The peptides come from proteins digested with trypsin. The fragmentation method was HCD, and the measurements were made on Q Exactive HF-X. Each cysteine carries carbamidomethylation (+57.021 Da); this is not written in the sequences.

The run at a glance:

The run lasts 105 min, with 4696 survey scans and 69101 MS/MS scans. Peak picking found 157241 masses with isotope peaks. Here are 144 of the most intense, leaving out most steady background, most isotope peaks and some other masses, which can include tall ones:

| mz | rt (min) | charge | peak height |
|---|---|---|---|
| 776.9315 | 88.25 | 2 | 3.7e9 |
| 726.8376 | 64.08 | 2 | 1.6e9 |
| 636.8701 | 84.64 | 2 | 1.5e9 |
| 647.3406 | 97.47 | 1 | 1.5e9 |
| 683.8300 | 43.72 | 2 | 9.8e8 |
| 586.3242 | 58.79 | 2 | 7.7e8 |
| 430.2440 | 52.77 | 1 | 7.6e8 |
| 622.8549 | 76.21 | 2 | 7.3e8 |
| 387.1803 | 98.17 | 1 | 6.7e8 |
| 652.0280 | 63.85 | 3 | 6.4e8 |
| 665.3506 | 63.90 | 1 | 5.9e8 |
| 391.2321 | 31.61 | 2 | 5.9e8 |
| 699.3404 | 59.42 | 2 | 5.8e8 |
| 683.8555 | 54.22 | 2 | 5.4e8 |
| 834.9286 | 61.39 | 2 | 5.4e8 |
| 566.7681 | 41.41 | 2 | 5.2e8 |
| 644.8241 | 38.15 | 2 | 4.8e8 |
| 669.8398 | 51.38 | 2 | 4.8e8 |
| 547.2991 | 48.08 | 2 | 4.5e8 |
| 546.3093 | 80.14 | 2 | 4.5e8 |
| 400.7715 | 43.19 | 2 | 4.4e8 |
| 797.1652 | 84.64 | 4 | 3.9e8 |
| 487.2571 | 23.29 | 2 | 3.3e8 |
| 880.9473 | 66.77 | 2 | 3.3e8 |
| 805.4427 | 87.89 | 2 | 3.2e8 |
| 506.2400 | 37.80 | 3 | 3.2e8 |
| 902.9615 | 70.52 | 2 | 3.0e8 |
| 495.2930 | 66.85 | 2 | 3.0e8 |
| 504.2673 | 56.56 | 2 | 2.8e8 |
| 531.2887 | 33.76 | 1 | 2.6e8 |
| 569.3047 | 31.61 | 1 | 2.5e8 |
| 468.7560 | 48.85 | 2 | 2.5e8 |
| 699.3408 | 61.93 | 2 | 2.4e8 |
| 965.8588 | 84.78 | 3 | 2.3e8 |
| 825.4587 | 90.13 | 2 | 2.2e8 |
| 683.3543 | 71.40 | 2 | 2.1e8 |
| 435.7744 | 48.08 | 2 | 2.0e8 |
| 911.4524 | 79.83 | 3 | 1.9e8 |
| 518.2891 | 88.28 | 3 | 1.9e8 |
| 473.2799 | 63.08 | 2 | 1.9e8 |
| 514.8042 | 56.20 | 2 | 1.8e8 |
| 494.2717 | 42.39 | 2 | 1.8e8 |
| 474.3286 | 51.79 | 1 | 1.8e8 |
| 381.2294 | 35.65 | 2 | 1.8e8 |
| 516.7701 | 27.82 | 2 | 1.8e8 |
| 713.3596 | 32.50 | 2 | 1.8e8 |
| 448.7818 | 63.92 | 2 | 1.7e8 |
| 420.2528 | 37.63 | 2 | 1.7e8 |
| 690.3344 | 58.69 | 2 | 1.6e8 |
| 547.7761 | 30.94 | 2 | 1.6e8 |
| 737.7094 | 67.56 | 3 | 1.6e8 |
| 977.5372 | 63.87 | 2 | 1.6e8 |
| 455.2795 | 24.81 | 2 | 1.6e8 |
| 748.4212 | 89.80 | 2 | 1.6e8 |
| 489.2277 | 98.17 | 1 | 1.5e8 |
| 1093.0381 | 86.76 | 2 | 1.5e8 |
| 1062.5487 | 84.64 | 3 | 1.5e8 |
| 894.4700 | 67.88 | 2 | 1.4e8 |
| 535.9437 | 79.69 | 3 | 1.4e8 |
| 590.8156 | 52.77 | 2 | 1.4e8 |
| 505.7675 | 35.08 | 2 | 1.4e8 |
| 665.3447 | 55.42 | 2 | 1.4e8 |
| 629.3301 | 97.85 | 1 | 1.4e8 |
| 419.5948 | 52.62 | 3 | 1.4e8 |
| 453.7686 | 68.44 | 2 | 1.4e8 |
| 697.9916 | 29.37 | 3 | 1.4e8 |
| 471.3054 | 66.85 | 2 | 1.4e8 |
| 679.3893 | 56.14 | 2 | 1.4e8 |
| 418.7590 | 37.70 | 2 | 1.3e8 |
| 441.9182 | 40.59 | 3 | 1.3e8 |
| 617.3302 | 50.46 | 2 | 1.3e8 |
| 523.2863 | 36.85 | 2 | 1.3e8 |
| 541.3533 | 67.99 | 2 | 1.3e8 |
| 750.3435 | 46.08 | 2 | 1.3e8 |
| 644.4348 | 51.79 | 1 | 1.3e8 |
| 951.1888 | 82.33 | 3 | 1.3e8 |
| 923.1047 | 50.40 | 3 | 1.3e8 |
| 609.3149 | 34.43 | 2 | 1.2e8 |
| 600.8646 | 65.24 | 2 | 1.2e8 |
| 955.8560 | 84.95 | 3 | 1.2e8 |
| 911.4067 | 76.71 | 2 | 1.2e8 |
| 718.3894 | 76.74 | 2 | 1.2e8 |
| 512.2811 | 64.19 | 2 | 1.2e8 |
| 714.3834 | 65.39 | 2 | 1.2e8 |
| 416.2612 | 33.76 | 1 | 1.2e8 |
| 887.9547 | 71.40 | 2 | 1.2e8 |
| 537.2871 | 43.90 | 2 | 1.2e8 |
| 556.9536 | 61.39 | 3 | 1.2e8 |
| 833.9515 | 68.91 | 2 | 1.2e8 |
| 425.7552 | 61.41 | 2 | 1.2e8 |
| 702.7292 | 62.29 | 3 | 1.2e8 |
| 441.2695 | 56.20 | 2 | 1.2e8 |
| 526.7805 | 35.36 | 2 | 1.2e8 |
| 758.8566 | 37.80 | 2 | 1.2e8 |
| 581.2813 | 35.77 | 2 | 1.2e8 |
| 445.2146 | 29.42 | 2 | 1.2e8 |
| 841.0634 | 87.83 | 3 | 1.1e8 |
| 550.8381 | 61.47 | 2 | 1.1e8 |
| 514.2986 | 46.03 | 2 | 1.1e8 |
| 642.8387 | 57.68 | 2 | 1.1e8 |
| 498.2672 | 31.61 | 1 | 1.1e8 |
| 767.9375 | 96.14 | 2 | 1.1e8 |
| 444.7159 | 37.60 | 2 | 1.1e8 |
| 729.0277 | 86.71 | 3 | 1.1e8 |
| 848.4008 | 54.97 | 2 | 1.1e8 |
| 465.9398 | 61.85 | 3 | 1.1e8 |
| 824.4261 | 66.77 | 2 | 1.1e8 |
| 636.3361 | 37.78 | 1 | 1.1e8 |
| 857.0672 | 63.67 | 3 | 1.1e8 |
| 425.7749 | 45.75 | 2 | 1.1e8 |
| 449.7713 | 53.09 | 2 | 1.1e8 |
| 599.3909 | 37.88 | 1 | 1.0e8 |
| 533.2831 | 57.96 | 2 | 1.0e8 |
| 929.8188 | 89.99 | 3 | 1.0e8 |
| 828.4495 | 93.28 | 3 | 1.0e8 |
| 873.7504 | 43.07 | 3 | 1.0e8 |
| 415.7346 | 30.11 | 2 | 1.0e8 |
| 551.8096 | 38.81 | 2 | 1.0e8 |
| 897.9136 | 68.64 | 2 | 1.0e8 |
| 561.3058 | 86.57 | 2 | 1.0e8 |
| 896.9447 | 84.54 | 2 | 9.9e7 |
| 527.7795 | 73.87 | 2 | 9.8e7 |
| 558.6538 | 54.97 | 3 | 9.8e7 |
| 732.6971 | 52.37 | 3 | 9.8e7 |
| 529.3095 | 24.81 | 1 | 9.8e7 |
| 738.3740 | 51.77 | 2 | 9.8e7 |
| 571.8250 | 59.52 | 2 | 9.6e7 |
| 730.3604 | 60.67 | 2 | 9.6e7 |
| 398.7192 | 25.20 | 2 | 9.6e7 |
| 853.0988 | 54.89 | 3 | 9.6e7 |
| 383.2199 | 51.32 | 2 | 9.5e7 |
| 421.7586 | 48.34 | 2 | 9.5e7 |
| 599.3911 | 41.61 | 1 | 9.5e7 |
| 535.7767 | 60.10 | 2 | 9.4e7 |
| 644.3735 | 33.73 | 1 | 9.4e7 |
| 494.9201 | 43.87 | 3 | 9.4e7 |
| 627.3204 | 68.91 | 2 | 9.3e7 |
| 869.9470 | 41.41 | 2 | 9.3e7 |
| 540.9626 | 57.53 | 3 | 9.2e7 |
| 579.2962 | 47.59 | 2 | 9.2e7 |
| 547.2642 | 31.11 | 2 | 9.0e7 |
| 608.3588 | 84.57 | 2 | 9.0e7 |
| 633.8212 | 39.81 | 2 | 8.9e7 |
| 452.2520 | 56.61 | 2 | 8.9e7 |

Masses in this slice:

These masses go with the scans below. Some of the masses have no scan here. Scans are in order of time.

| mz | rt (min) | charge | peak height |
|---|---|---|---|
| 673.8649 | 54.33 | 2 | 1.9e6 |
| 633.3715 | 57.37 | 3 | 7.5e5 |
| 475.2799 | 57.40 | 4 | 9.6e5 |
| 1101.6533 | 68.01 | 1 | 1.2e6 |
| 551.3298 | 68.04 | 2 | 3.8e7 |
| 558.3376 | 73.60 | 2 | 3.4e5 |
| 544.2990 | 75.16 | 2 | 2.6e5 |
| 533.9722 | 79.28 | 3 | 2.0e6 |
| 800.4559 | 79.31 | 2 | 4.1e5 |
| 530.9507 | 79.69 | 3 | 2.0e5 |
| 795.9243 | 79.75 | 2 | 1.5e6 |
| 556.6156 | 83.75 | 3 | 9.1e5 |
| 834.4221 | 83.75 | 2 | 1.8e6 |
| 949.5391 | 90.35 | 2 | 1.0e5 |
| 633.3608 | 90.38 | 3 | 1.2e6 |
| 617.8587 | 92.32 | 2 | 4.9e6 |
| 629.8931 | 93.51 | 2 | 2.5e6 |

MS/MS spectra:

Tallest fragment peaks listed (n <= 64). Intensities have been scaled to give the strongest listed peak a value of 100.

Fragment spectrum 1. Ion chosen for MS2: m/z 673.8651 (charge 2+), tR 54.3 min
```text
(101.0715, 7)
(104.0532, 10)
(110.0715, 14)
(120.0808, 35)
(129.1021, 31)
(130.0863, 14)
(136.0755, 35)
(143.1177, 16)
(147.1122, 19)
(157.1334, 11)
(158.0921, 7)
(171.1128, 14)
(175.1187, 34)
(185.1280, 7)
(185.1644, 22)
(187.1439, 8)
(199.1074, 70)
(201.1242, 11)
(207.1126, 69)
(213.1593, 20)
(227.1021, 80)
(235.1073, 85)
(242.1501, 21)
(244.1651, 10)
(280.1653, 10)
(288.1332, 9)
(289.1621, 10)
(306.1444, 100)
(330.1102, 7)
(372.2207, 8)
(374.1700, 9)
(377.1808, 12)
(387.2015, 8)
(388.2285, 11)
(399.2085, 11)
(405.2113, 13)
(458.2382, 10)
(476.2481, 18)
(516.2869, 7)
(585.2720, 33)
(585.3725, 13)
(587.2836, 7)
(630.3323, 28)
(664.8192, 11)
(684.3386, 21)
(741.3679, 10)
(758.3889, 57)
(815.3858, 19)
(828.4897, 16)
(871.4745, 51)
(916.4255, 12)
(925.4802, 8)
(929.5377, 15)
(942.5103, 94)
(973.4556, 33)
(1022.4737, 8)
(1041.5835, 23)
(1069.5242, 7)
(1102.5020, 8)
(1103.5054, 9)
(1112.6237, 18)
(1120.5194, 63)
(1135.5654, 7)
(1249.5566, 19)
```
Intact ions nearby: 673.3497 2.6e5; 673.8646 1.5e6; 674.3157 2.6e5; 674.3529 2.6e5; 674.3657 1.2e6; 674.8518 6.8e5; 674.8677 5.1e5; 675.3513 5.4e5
Shortlist:
1. SFAVAIQNQVNR [near certain]
Assigned peaks: 175.1187 (y1), 289.1621 (y2), 388.2285 (y3), 516.2869 (y4), 630.3323 (y5), 758.3889 (y6), 871.4745 (y7), 942.5103 (y8), 1041.5835 (y9), 1112.6237 (y10), 235.1073 (b2), 306.1444 (b3), 405.2113 (b4), 476.2481 (b5), 158.0921 (y1-NH3), 741.3679 (y6-NH3), 925.4802 (y8-NH3), 288.1332 (b3-H2O), 387.2015 (b4-H2O), 458.2382 (b5-H2O), 207.1126 (a2), 143.1177 (int AV-CO), 157.1334 (int AI-CO), 171.1128 (int AV), 185.1280 (int AI), 242.1501 (int IQ), 101.0715 (imm Q), 120.0808 (imm F)

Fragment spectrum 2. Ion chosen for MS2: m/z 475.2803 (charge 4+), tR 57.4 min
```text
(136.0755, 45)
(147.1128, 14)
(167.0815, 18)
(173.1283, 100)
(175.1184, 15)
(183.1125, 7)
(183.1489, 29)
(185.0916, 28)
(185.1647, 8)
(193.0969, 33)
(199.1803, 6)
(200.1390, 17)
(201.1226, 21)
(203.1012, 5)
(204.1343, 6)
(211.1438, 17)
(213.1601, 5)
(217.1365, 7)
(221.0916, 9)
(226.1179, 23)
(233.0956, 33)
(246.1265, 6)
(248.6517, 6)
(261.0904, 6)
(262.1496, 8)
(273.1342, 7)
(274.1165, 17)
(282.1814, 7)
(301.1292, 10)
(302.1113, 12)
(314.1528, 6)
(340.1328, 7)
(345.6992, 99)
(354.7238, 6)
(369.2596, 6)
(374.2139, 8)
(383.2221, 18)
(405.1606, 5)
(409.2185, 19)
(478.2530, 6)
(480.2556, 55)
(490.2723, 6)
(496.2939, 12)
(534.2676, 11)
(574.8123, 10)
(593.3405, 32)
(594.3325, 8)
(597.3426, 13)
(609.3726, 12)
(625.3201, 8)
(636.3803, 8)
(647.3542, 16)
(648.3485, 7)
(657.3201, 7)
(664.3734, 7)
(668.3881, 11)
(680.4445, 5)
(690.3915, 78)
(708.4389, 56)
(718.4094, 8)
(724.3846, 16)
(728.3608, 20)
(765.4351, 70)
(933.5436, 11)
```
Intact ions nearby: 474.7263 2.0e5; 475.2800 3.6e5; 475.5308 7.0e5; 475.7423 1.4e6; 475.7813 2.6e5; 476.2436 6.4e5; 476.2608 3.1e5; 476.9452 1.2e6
Shortlist:
1. SIVIRPLEPQPATHLAR [very likely]
Assigned peaks: 175.1184 (y1), 496.2939 (y4), 248.6517 (y4 2+), 597.3426 (y5), 668.3881 (y6), 765.4351 (y7), 383.2221 (y7 2+), 201.1226 (b2), 374.2139 (y7-H2O 2+), 183.1125 (b2-H2O), 282.1814 (b3-H2O), 173.1283 (a2), 369.2596 (int VIR)

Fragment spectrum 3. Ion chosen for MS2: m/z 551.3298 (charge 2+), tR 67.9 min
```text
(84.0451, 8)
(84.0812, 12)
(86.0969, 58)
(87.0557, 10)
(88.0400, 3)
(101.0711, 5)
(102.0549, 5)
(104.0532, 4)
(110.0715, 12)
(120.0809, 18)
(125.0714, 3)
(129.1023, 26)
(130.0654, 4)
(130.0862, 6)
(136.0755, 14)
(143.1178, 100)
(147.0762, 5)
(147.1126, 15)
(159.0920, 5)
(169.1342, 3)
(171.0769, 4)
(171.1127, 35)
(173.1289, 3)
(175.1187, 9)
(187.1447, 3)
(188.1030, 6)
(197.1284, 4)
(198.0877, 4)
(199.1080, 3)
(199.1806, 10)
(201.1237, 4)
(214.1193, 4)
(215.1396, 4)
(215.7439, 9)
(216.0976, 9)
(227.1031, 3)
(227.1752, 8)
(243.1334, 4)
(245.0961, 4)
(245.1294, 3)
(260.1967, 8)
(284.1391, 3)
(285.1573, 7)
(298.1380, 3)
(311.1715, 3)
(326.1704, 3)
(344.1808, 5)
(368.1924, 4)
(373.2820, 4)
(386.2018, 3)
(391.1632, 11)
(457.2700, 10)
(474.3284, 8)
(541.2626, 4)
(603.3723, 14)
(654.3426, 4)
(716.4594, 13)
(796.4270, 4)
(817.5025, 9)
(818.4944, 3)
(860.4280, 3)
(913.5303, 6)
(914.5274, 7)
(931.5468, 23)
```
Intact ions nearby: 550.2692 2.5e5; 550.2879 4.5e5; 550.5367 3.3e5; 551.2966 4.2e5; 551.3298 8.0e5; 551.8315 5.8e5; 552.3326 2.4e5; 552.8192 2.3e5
Shortlist:
1. AVNTIETLIK [near certain]
Assigned peaks: 147.1126 (y1), 260.1967 (y2), 373.2820 (y3), 474.3284 (y4), 603.3723 (y5), 716.4594 (y6), 817.5025 (y7), 931.5468 (y8), 171.1127 (b2), 285.1573 (b3), 386.2018 (b4), 129.1023 (y1-H2O), 130.0862 (y1-NH3), 913.5303 (y8-H2O), 914.5274 (y8-NH3), 457.2700 (y8-H2O 2+), 368.1924 (b4-H2O), 143.1178 (a2), 187.1447 (int TI-CO), 188.1030 (int NT-CO), 197.1284 (int TI-H2O), 198.0877 (int NT-H2O), 199.1806 (int LI-CO), 214.1193 (int VN), 215.1396 (int TI), 216.0976 (int NT), 227.1752 (int LI), 243.1334 (int IE), 326.1704 (int TIE-H2O), 344.1808 (int TIE), 84.0451 (imm E-H2O), 84.0812 (imm K-NH3), 86.0969 (imm L/I), 87.0557 (imm N), 102.0549 (imm E)

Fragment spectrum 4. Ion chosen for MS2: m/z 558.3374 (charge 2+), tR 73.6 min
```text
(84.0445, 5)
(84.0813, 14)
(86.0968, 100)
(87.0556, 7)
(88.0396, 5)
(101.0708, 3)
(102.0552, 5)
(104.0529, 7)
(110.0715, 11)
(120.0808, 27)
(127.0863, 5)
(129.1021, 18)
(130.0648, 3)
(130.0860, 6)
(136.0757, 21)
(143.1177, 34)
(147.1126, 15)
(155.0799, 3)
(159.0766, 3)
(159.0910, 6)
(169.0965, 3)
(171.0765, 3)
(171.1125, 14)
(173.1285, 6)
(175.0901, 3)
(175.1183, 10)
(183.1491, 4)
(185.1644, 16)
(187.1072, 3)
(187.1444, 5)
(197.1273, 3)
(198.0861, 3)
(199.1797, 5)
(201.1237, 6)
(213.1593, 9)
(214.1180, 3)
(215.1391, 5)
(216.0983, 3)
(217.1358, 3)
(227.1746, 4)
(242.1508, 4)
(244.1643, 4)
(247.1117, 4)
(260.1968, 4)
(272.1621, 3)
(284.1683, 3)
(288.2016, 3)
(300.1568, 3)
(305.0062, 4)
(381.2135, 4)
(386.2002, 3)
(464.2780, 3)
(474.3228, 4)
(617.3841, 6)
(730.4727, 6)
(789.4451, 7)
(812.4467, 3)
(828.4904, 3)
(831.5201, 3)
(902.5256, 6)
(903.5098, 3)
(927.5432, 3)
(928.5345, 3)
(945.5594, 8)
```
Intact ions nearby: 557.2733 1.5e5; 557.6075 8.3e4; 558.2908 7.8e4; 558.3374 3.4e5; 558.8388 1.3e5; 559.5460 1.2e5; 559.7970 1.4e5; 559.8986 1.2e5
Compared with scan 3, the neutral mass is about 14.02 Da heavier. Recurring here: scan 3's b2, b4, y1, y2 and y4. Shifted by that mass: scan 3's y5 to 617.3841, y6 to 730.4727, y7 to 831.5201, y8 to 945.5594.
Shortlist:
1. AVNTIE[+14.0157]TLIK [very likely]
Assigned peaks: 147.1126 (y1), 260.1968 (y2), 474.3228 (y4), 617.3841 (y5), 730.4727 (y6), 831.5201 (y7), 945.5594 (y8), 171.1125 (b2), 386.2002 (b4), 129.1021 (y1-H2O), 130.0860 (y1-NH3), 927.5432 (y8-H2O), 928.5345 (y8-NH3), 464.2780 (y8-H2O 2+), 143.1177 (a2), 187.1444 (int TI-CO), 197.1273 (int TI-H2O), 198.0861 (int NT-H2O), 199.1797 (int LI-CO), 214.1180 (int VN), 215.1391 (int TI), 216.0983 (int NT), 227.1746 (int LI), 84.0813 (imm K-NH3), 86.0968 (imm L/I), 87.0556 (imm N)

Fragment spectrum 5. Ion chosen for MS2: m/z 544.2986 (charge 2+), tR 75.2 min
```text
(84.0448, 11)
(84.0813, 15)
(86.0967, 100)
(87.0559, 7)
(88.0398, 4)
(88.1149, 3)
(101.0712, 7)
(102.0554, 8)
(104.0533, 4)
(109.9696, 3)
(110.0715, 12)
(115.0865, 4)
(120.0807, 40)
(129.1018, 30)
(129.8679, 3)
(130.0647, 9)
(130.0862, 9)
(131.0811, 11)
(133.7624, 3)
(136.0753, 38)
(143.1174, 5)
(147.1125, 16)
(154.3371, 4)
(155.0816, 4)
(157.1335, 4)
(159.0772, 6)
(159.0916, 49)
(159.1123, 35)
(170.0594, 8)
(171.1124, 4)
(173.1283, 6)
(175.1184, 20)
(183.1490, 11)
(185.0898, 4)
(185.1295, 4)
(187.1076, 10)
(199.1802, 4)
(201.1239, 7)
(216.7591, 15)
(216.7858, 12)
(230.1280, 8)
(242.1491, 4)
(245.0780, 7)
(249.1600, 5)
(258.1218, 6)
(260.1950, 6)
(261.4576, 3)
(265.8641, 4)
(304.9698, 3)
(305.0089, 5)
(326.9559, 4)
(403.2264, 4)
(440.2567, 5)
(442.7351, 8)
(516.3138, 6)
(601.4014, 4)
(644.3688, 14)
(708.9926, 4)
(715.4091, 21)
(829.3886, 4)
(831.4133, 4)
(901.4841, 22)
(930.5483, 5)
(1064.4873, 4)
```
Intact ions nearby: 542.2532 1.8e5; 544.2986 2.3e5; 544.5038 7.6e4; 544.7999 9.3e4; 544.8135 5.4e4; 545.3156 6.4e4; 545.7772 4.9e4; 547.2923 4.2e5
Shortlist:
1. SVWAQLLDR [near certain]
Assigned peaks: 175.1184 (y1), 403.2264 (y3), 516.3138 (y4), 644.3688 (y5), 715.4091 (y6), 901.4841 (y7), 187.1076 (b2), 442.7351 (y7-NH3 2+), 159.1123 (a2), 230.1280 (int WA-CO), 242.1491 (int QL), 258.1218 (int WA), 84.0448 (imm Q-NH3), 86.0967 (imm L/I), 88.0398 (imm D), 101.0712 (imm Q), 159.0916 (imm W)

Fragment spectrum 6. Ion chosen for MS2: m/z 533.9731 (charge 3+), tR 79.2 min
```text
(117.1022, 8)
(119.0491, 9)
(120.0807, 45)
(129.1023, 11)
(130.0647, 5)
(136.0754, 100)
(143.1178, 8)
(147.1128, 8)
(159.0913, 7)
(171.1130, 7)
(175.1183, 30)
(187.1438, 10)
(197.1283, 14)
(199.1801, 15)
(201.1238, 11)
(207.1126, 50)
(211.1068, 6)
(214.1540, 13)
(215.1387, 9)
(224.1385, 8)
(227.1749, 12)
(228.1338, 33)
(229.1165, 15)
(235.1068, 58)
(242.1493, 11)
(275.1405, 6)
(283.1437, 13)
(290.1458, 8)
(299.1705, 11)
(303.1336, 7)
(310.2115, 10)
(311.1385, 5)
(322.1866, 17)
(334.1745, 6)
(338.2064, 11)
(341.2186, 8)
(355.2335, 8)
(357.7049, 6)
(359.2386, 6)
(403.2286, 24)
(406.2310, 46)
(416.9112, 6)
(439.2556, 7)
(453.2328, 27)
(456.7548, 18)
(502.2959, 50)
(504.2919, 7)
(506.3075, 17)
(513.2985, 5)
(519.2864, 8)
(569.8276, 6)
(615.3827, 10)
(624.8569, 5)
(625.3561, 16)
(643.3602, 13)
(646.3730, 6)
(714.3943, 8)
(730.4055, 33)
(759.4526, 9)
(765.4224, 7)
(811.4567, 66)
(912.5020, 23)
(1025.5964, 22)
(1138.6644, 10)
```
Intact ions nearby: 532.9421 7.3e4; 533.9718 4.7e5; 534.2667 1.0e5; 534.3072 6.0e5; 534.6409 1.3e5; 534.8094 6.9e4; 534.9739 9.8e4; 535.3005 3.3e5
Shortlist:
1. YAVQLLTPAHFLAR [near certain]
Assigned peaks: 175.1183 (y1), 359.2386 (y3), 506.3075 (y4), 643.3602 (y5), 322.1866 (y5 2+), 357.7049 (y6 2+), 811.4567 (y7), 406.2310 (y7 2+), 912.5020 (y8), 456.7548 (y8 2+), 513.2985 (y9 2+), 1138.6644 (y10), 235.1068 (b2), 334.1745 (b3), 504.2919 (y9-H2O 2+), 624.8569 (y11-H2O 2+), 625.3561 (y11-NH3 2+), 207.1126 (a2), 143.1178 (int AV-CO), 171.1130 (int AV), 187.1438 (int LT-CO), 197.1283 (int LT-H2O), 199.1801 (int LL-CO), 214.1540 (int QL-CO), 215.1387 (int LT), 227.1749 (int LL), 228.1338 (int VQ), 242.1493 (int QL), 299.1705 (int AVQ), 341.2186 (int VQL), 355.2335 (int QLL), 120.0807 (imm F), 136.0754 (imm Y)

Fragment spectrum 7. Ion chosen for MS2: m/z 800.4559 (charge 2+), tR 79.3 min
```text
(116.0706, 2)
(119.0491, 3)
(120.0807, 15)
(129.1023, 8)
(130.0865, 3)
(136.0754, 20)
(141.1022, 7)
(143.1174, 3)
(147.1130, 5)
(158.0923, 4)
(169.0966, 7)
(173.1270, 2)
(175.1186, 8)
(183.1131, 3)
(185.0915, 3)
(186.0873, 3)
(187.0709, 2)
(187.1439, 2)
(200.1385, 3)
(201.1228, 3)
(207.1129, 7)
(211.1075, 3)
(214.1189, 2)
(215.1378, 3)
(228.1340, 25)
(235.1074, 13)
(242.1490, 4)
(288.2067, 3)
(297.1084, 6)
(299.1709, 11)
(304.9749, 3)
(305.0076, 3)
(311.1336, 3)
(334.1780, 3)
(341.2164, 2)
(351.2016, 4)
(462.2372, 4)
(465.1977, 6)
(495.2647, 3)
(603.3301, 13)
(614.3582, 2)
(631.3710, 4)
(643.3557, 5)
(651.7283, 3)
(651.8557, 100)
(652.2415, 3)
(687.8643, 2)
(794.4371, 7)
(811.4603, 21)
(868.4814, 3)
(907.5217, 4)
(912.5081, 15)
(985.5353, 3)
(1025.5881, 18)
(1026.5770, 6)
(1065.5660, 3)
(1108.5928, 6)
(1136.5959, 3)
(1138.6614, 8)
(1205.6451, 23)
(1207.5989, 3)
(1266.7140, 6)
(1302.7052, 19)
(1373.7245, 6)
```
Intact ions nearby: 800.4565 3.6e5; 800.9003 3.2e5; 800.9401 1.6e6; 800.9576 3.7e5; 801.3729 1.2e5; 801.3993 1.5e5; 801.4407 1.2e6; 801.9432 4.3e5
The same neutral mass as scan 6, at another charge and at about the same time. The peaks in common include that scan's b2, b3, y1, y5, y7, y8 and y10.
Shortlist:
1. YAVQLLTPAHFLAR [near certain]
Assigned peaks: 175.1186 (y1), 643.3557 (y5), 811.4603 (y7), 912.5081 (y8), 1025.5881 (y9), 1138.6614 (y10), 1266.7140 (y11), 235.1074 (b2), 334.1780 (b3), 462.2372 (b4), 158.0923 (y1-NH3), 794.4371 (y7-NH3), 868.4814 (b8-H2O), 207.1129 (a2), 299.1709 (int AVQ), 341.2164 (int VQL), 120.0807 (imm F), 136.0754 (imm Y)

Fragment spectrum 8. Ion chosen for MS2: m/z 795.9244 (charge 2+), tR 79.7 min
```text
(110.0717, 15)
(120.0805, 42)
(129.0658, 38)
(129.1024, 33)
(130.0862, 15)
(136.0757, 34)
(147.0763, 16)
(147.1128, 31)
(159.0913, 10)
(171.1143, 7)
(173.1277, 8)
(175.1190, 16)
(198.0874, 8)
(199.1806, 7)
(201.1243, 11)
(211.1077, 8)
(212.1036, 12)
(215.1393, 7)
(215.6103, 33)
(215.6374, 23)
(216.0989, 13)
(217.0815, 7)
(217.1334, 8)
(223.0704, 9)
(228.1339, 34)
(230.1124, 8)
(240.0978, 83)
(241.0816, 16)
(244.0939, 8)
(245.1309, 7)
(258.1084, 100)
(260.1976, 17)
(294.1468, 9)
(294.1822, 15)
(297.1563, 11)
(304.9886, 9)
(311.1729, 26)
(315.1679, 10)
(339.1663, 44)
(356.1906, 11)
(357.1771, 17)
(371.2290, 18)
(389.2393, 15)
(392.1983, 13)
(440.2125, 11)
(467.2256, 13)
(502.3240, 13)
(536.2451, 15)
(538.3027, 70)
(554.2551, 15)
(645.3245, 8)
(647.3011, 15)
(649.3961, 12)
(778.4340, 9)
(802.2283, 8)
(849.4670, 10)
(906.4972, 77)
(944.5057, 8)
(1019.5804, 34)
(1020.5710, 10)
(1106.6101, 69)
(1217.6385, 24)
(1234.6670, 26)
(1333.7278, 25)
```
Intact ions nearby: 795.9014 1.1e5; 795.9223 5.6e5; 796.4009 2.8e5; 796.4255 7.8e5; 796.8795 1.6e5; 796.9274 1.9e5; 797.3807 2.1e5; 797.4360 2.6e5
Shortlist:
1. EQVQSLGAEFLEIK [near certain]
Assigned peaks: 147.1128 (y1), 260.1976 (y2), 389.2393 (y3), 502.3240 (y4), 649.3961 (y5), 778.4340 (y6), 849.4670 (y7), 906.4972 (y8), 1019.5804 (y9), 1106.6101 (y10), 1234.6670 (y11), 1333.7278 (y12), 258.1084 (b2), 357.1771 (b3), 129.1024 (y1-H2O), 130.0862 (y1-NH3), 371.2290 (y3-H2O), 1217.6385 (y11-NH3), 240.0978 (b2-H2O), 241.0816 (b2-NH3), 339.1663 (b3-H2O), 467.2256 (b4-H2O), 554.2551 (b5-H2O), 230.1124 (a2), 129.0658 (int GA), 171.1143 (int LG), 173.1277 (int SL-CO), 198.0874 (int QS-H2O), 201.1243 (int SL), 216.0989 (int QS), 228.1339 (int QV), 297.1563 (int VQS-H2O), 315.1679 (int VQS), 356.1906 (int QVQ), 120.0805 (imm F)

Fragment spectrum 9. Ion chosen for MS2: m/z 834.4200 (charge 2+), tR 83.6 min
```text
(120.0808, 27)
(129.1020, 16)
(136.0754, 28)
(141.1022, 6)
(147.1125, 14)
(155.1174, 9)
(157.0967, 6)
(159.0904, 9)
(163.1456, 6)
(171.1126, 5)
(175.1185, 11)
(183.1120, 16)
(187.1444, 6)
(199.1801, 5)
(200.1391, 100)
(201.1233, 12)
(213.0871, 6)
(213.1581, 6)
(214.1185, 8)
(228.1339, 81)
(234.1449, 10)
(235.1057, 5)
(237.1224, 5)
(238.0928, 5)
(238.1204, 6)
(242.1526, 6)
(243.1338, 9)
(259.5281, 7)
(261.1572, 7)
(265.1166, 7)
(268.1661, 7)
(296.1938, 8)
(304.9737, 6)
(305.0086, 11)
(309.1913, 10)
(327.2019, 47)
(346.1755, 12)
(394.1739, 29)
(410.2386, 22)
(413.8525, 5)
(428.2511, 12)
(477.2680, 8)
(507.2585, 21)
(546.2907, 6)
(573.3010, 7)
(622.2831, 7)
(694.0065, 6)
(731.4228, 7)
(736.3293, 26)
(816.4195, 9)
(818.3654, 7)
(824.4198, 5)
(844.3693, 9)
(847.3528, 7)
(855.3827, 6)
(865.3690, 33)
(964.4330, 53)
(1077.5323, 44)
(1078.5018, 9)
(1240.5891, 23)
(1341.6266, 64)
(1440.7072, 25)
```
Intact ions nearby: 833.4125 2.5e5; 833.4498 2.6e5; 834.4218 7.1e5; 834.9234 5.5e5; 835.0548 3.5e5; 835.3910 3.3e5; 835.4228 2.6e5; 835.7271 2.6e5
Shortlist:
1. NLVTYLVENDLCSK [near certain]
Assigned peaks: 147.1125 (y1), 234.1449 (y2), 394.1739 (y3), 507.2585 (y4), 622.2831 (y5), 736.3293 (y6), 865.3690 (y7), 964.4330 (y8), 1077.5323 (y9), 1240.5891 (y10), 1341.6266 (y11), 1440.7072 (y12), 228.1339 (b2), 327.2019 (b3), 428.2511 (b4), 129.1020 (y1-H2O), 847.3528 (y7-H2O), 309.1913 (b3-H2O), 410.2386 (b4-H2O), 573.3010 (b5-H2O), 200.1391 (a2), 183.1120 (int VT-H2O), 201.1233 (int VT), 213.1581 (int LV), 237.1224 (int TY-CO), 265.1166 (int TY), 477.2680 (int LVTY), 136.0754 (imm Y)

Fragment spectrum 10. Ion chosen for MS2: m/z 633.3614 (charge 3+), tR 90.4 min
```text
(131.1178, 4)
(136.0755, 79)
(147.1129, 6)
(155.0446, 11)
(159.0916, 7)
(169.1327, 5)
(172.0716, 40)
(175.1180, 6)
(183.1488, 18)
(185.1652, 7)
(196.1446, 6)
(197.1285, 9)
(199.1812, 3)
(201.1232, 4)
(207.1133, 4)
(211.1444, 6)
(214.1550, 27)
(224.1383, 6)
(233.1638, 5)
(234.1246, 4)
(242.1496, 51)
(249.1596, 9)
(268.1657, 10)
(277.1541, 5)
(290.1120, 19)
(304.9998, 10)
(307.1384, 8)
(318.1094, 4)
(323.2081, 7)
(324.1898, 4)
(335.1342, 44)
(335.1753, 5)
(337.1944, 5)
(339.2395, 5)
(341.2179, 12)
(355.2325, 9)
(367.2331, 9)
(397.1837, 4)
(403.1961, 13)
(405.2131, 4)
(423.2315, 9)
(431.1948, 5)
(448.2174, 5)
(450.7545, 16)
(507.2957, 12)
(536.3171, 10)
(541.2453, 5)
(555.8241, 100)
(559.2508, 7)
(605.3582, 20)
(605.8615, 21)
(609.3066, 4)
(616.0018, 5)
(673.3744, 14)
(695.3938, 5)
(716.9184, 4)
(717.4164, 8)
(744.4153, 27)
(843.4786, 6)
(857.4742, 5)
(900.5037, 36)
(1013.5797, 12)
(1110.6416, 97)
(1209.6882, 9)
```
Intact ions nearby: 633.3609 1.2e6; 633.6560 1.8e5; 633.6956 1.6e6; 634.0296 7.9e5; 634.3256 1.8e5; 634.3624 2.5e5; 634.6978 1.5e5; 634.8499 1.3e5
Shortlist:
1. GNYLQIVPLGVAHLTFR [near certain]
Assigned peaks: 175.1180 (y1), 423.2315 (y3), 536.3171 (y4), 673.3744 (y5), 337.1944 (y5 2+), 744.4153 (y6), 843.4786 (y7), 900.5037 (y8), 450.7545 (y8 2+), 1013.5797 (y9), 507.2957 (y9 2+), 1110.6416 (y10), 555.8241 (y10 2+), 1209.6882 (y11), 605.3582 (y11 2+), 172.0716 (b2), 335.1342 (b3), 448.2174 (b4), 716.9184 (y13-H2O 2+), 717.4164 (y13-NH3 2+), 155.0446 (b2-NH3), 318.1094 (b3-NH3), 431.1948 (b4-NH3), 559.2508 (b5-NH3), 307.1384 (a3), 169.1327 (int VP-CO), 183.1488 (int PL-CO), 197.1285 (int VP), 211.1444 (int PL), 214.1550 (int LQ-CO), 242.1496 (int LQ), 249.1596 (int YL-CO), 268.1657 (int PLG), 277.1541 (int YL), 341.2179 (int QIV), 355.2325 (int LQI), 367.2331 (int VPLG), 405.2131 (int YLQ), 136.0755 (imm Y), 605.8615 (y11 2+ isotope)

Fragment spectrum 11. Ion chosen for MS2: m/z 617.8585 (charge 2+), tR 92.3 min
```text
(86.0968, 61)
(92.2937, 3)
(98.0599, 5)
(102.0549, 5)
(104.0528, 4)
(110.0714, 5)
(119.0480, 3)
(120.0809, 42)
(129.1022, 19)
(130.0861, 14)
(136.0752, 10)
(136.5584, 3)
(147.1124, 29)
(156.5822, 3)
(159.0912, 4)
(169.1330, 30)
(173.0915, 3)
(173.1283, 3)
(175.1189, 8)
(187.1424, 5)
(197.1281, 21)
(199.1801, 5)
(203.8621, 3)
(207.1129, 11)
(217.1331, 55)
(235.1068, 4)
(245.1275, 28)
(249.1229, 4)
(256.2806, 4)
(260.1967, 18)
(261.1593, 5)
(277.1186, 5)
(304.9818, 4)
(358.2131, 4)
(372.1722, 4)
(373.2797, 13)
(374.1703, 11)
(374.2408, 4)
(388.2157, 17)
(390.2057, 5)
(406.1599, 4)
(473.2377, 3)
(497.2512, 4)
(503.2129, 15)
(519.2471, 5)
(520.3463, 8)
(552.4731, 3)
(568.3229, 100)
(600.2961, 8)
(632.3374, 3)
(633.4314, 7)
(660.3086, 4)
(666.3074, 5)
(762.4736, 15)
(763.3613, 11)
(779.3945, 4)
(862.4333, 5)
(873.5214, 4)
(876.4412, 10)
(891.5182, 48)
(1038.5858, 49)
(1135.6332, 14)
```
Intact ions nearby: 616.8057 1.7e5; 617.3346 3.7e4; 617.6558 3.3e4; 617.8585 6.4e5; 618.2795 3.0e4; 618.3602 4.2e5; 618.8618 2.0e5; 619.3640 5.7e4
Shortlist:
1. VPFEQ[+0.9840]LFLLK [near certain]
Assigned peaks: 147.1124 (y1), 260.1967 (y2), 373.2797 (y3), 520.3463 (y4), 633.4314 (y5), 762.4736 (y6), 891.5182 (y7), 1038.5858 (y8), 1135.6332 (y9), 568.3229 (y9 2+), 197.1281 (b2), 473.2377 (b4), 862.4333 (b7), 129.1022 (y1-H2O), 130.0861 (y1-NH3), 169.1330 (a2), 217.1331 (int PF-CO), 245.1275 (int PF), 249.1229 (int FE-CO), 261.1593 (int LF), 277.1186 (int FE), 374.1703 (int PFE), 374.2408 (int LFL), 406.1599 (int FEQ[+0.9840]), 503.2129 (int PFEQ[+0.9840]), 519.2471 (int FEQ[+0.9840]L), 763.3613 (int PFEQ[+0.9840]LF), 86.0968 (imm L/I), 102.0549 (imm E), 120.0809 (imm F)

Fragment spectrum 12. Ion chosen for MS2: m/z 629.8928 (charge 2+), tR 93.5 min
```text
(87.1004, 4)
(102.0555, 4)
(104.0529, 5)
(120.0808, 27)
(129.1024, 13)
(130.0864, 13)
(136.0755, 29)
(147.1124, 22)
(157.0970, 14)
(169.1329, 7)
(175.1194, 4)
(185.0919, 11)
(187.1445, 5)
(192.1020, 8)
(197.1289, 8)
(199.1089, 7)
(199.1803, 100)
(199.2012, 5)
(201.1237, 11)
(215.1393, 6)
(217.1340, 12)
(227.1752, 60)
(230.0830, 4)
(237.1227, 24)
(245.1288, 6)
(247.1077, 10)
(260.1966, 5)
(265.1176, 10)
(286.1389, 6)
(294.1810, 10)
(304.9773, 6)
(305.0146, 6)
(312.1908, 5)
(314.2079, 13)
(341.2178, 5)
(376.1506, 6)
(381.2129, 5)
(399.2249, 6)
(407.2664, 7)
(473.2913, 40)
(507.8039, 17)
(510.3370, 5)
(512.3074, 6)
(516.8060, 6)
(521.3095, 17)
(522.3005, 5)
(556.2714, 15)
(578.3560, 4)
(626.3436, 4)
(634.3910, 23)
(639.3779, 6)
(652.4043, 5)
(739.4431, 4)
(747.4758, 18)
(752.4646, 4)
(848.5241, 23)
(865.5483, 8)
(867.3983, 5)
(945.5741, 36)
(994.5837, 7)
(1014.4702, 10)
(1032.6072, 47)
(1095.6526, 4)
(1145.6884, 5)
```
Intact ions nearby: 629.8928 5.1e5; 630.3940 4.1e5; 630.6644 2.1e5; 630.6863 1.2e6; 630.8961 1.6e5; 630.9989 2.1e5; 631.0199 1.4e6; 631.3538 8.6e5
Shortlist:
1. LLSPTLLNLFK [near certain]
Assigned peaks: 147.1124 (y1), 294.1810 (y2), 407.2664 (y3), 521.3095 (y4), 634.3910 (y5), 747.4758 (y6), 848.5241 (y7), 945.5741 (y8), 473.2913 (y8 2+), 1032.6072 (y9), 516.8060 (y9 2+), 1145.6884 (y10), 227.1752 (b2), 314.2079 (b3), 512.3074 (b5), 129.1024 (y1-H2O), 130.0864 (y1-NH3), 507.8039 (y9-H2O 2+), 1095.6526 (b10-NH3), 199.1803 (a2), 157.0970 (int SP-CO), 185.0919 (int SP), 187.1445 (int TL-CO), 197.1289 (int TL-H2O), 199.1089 (int PT), 201.1237 (int LS), 215.1393 (int TL), 286.1389 (int SPT), 312.1908 (int PTL), 341.2178 (int LLN), 399.2249 (int LSPT), 652.4043 (int PTLLNL), 120.0808 (imm F)

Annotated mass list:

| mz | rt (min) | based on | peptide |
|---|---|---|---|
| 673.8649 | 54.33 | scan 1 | SFAVAIQNQVNR |
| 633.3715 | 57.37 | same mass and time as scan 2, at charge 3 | SIVIRPLEPQPATHLAR |
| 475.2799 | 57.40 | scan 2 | SIVIRPLEPQPATHLAR |
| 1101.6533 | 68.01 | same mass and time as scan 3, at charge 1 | AVNTIETLIK |
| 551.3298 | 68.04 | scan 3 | AVNTIETLIK |
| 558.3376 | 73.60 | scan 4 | AVNTIE[+14.0157]TLIK |
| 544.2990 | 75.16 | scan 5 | SVWAQLLDR |
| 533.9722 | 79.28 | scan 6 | YAVQLLTPAHFLAR |
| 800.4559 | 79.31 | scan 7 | YAVQLLTPAHFLAR |
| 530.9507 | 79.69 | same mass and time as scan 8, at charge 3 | EQVQSLGAEFLEIK |
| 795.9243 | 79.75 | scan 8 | EQVQSLGAEFLEIK |
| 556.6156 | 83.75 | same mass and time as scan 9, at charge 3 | NLVTYLVENDLCSK |
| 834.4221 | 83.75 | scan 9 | NLVTYLVENDLCSK |
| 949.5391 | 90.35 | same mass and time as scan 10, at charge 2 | GNYLQIVPLGVAHLTFR |
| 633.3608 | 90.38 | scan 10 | GNYLQIVPLGVAHLTFR |
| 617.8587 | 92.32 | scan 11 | VPFEQ[+0.9840]LFLLK |
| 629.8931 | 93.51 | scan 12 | LLSPTLLNLFK |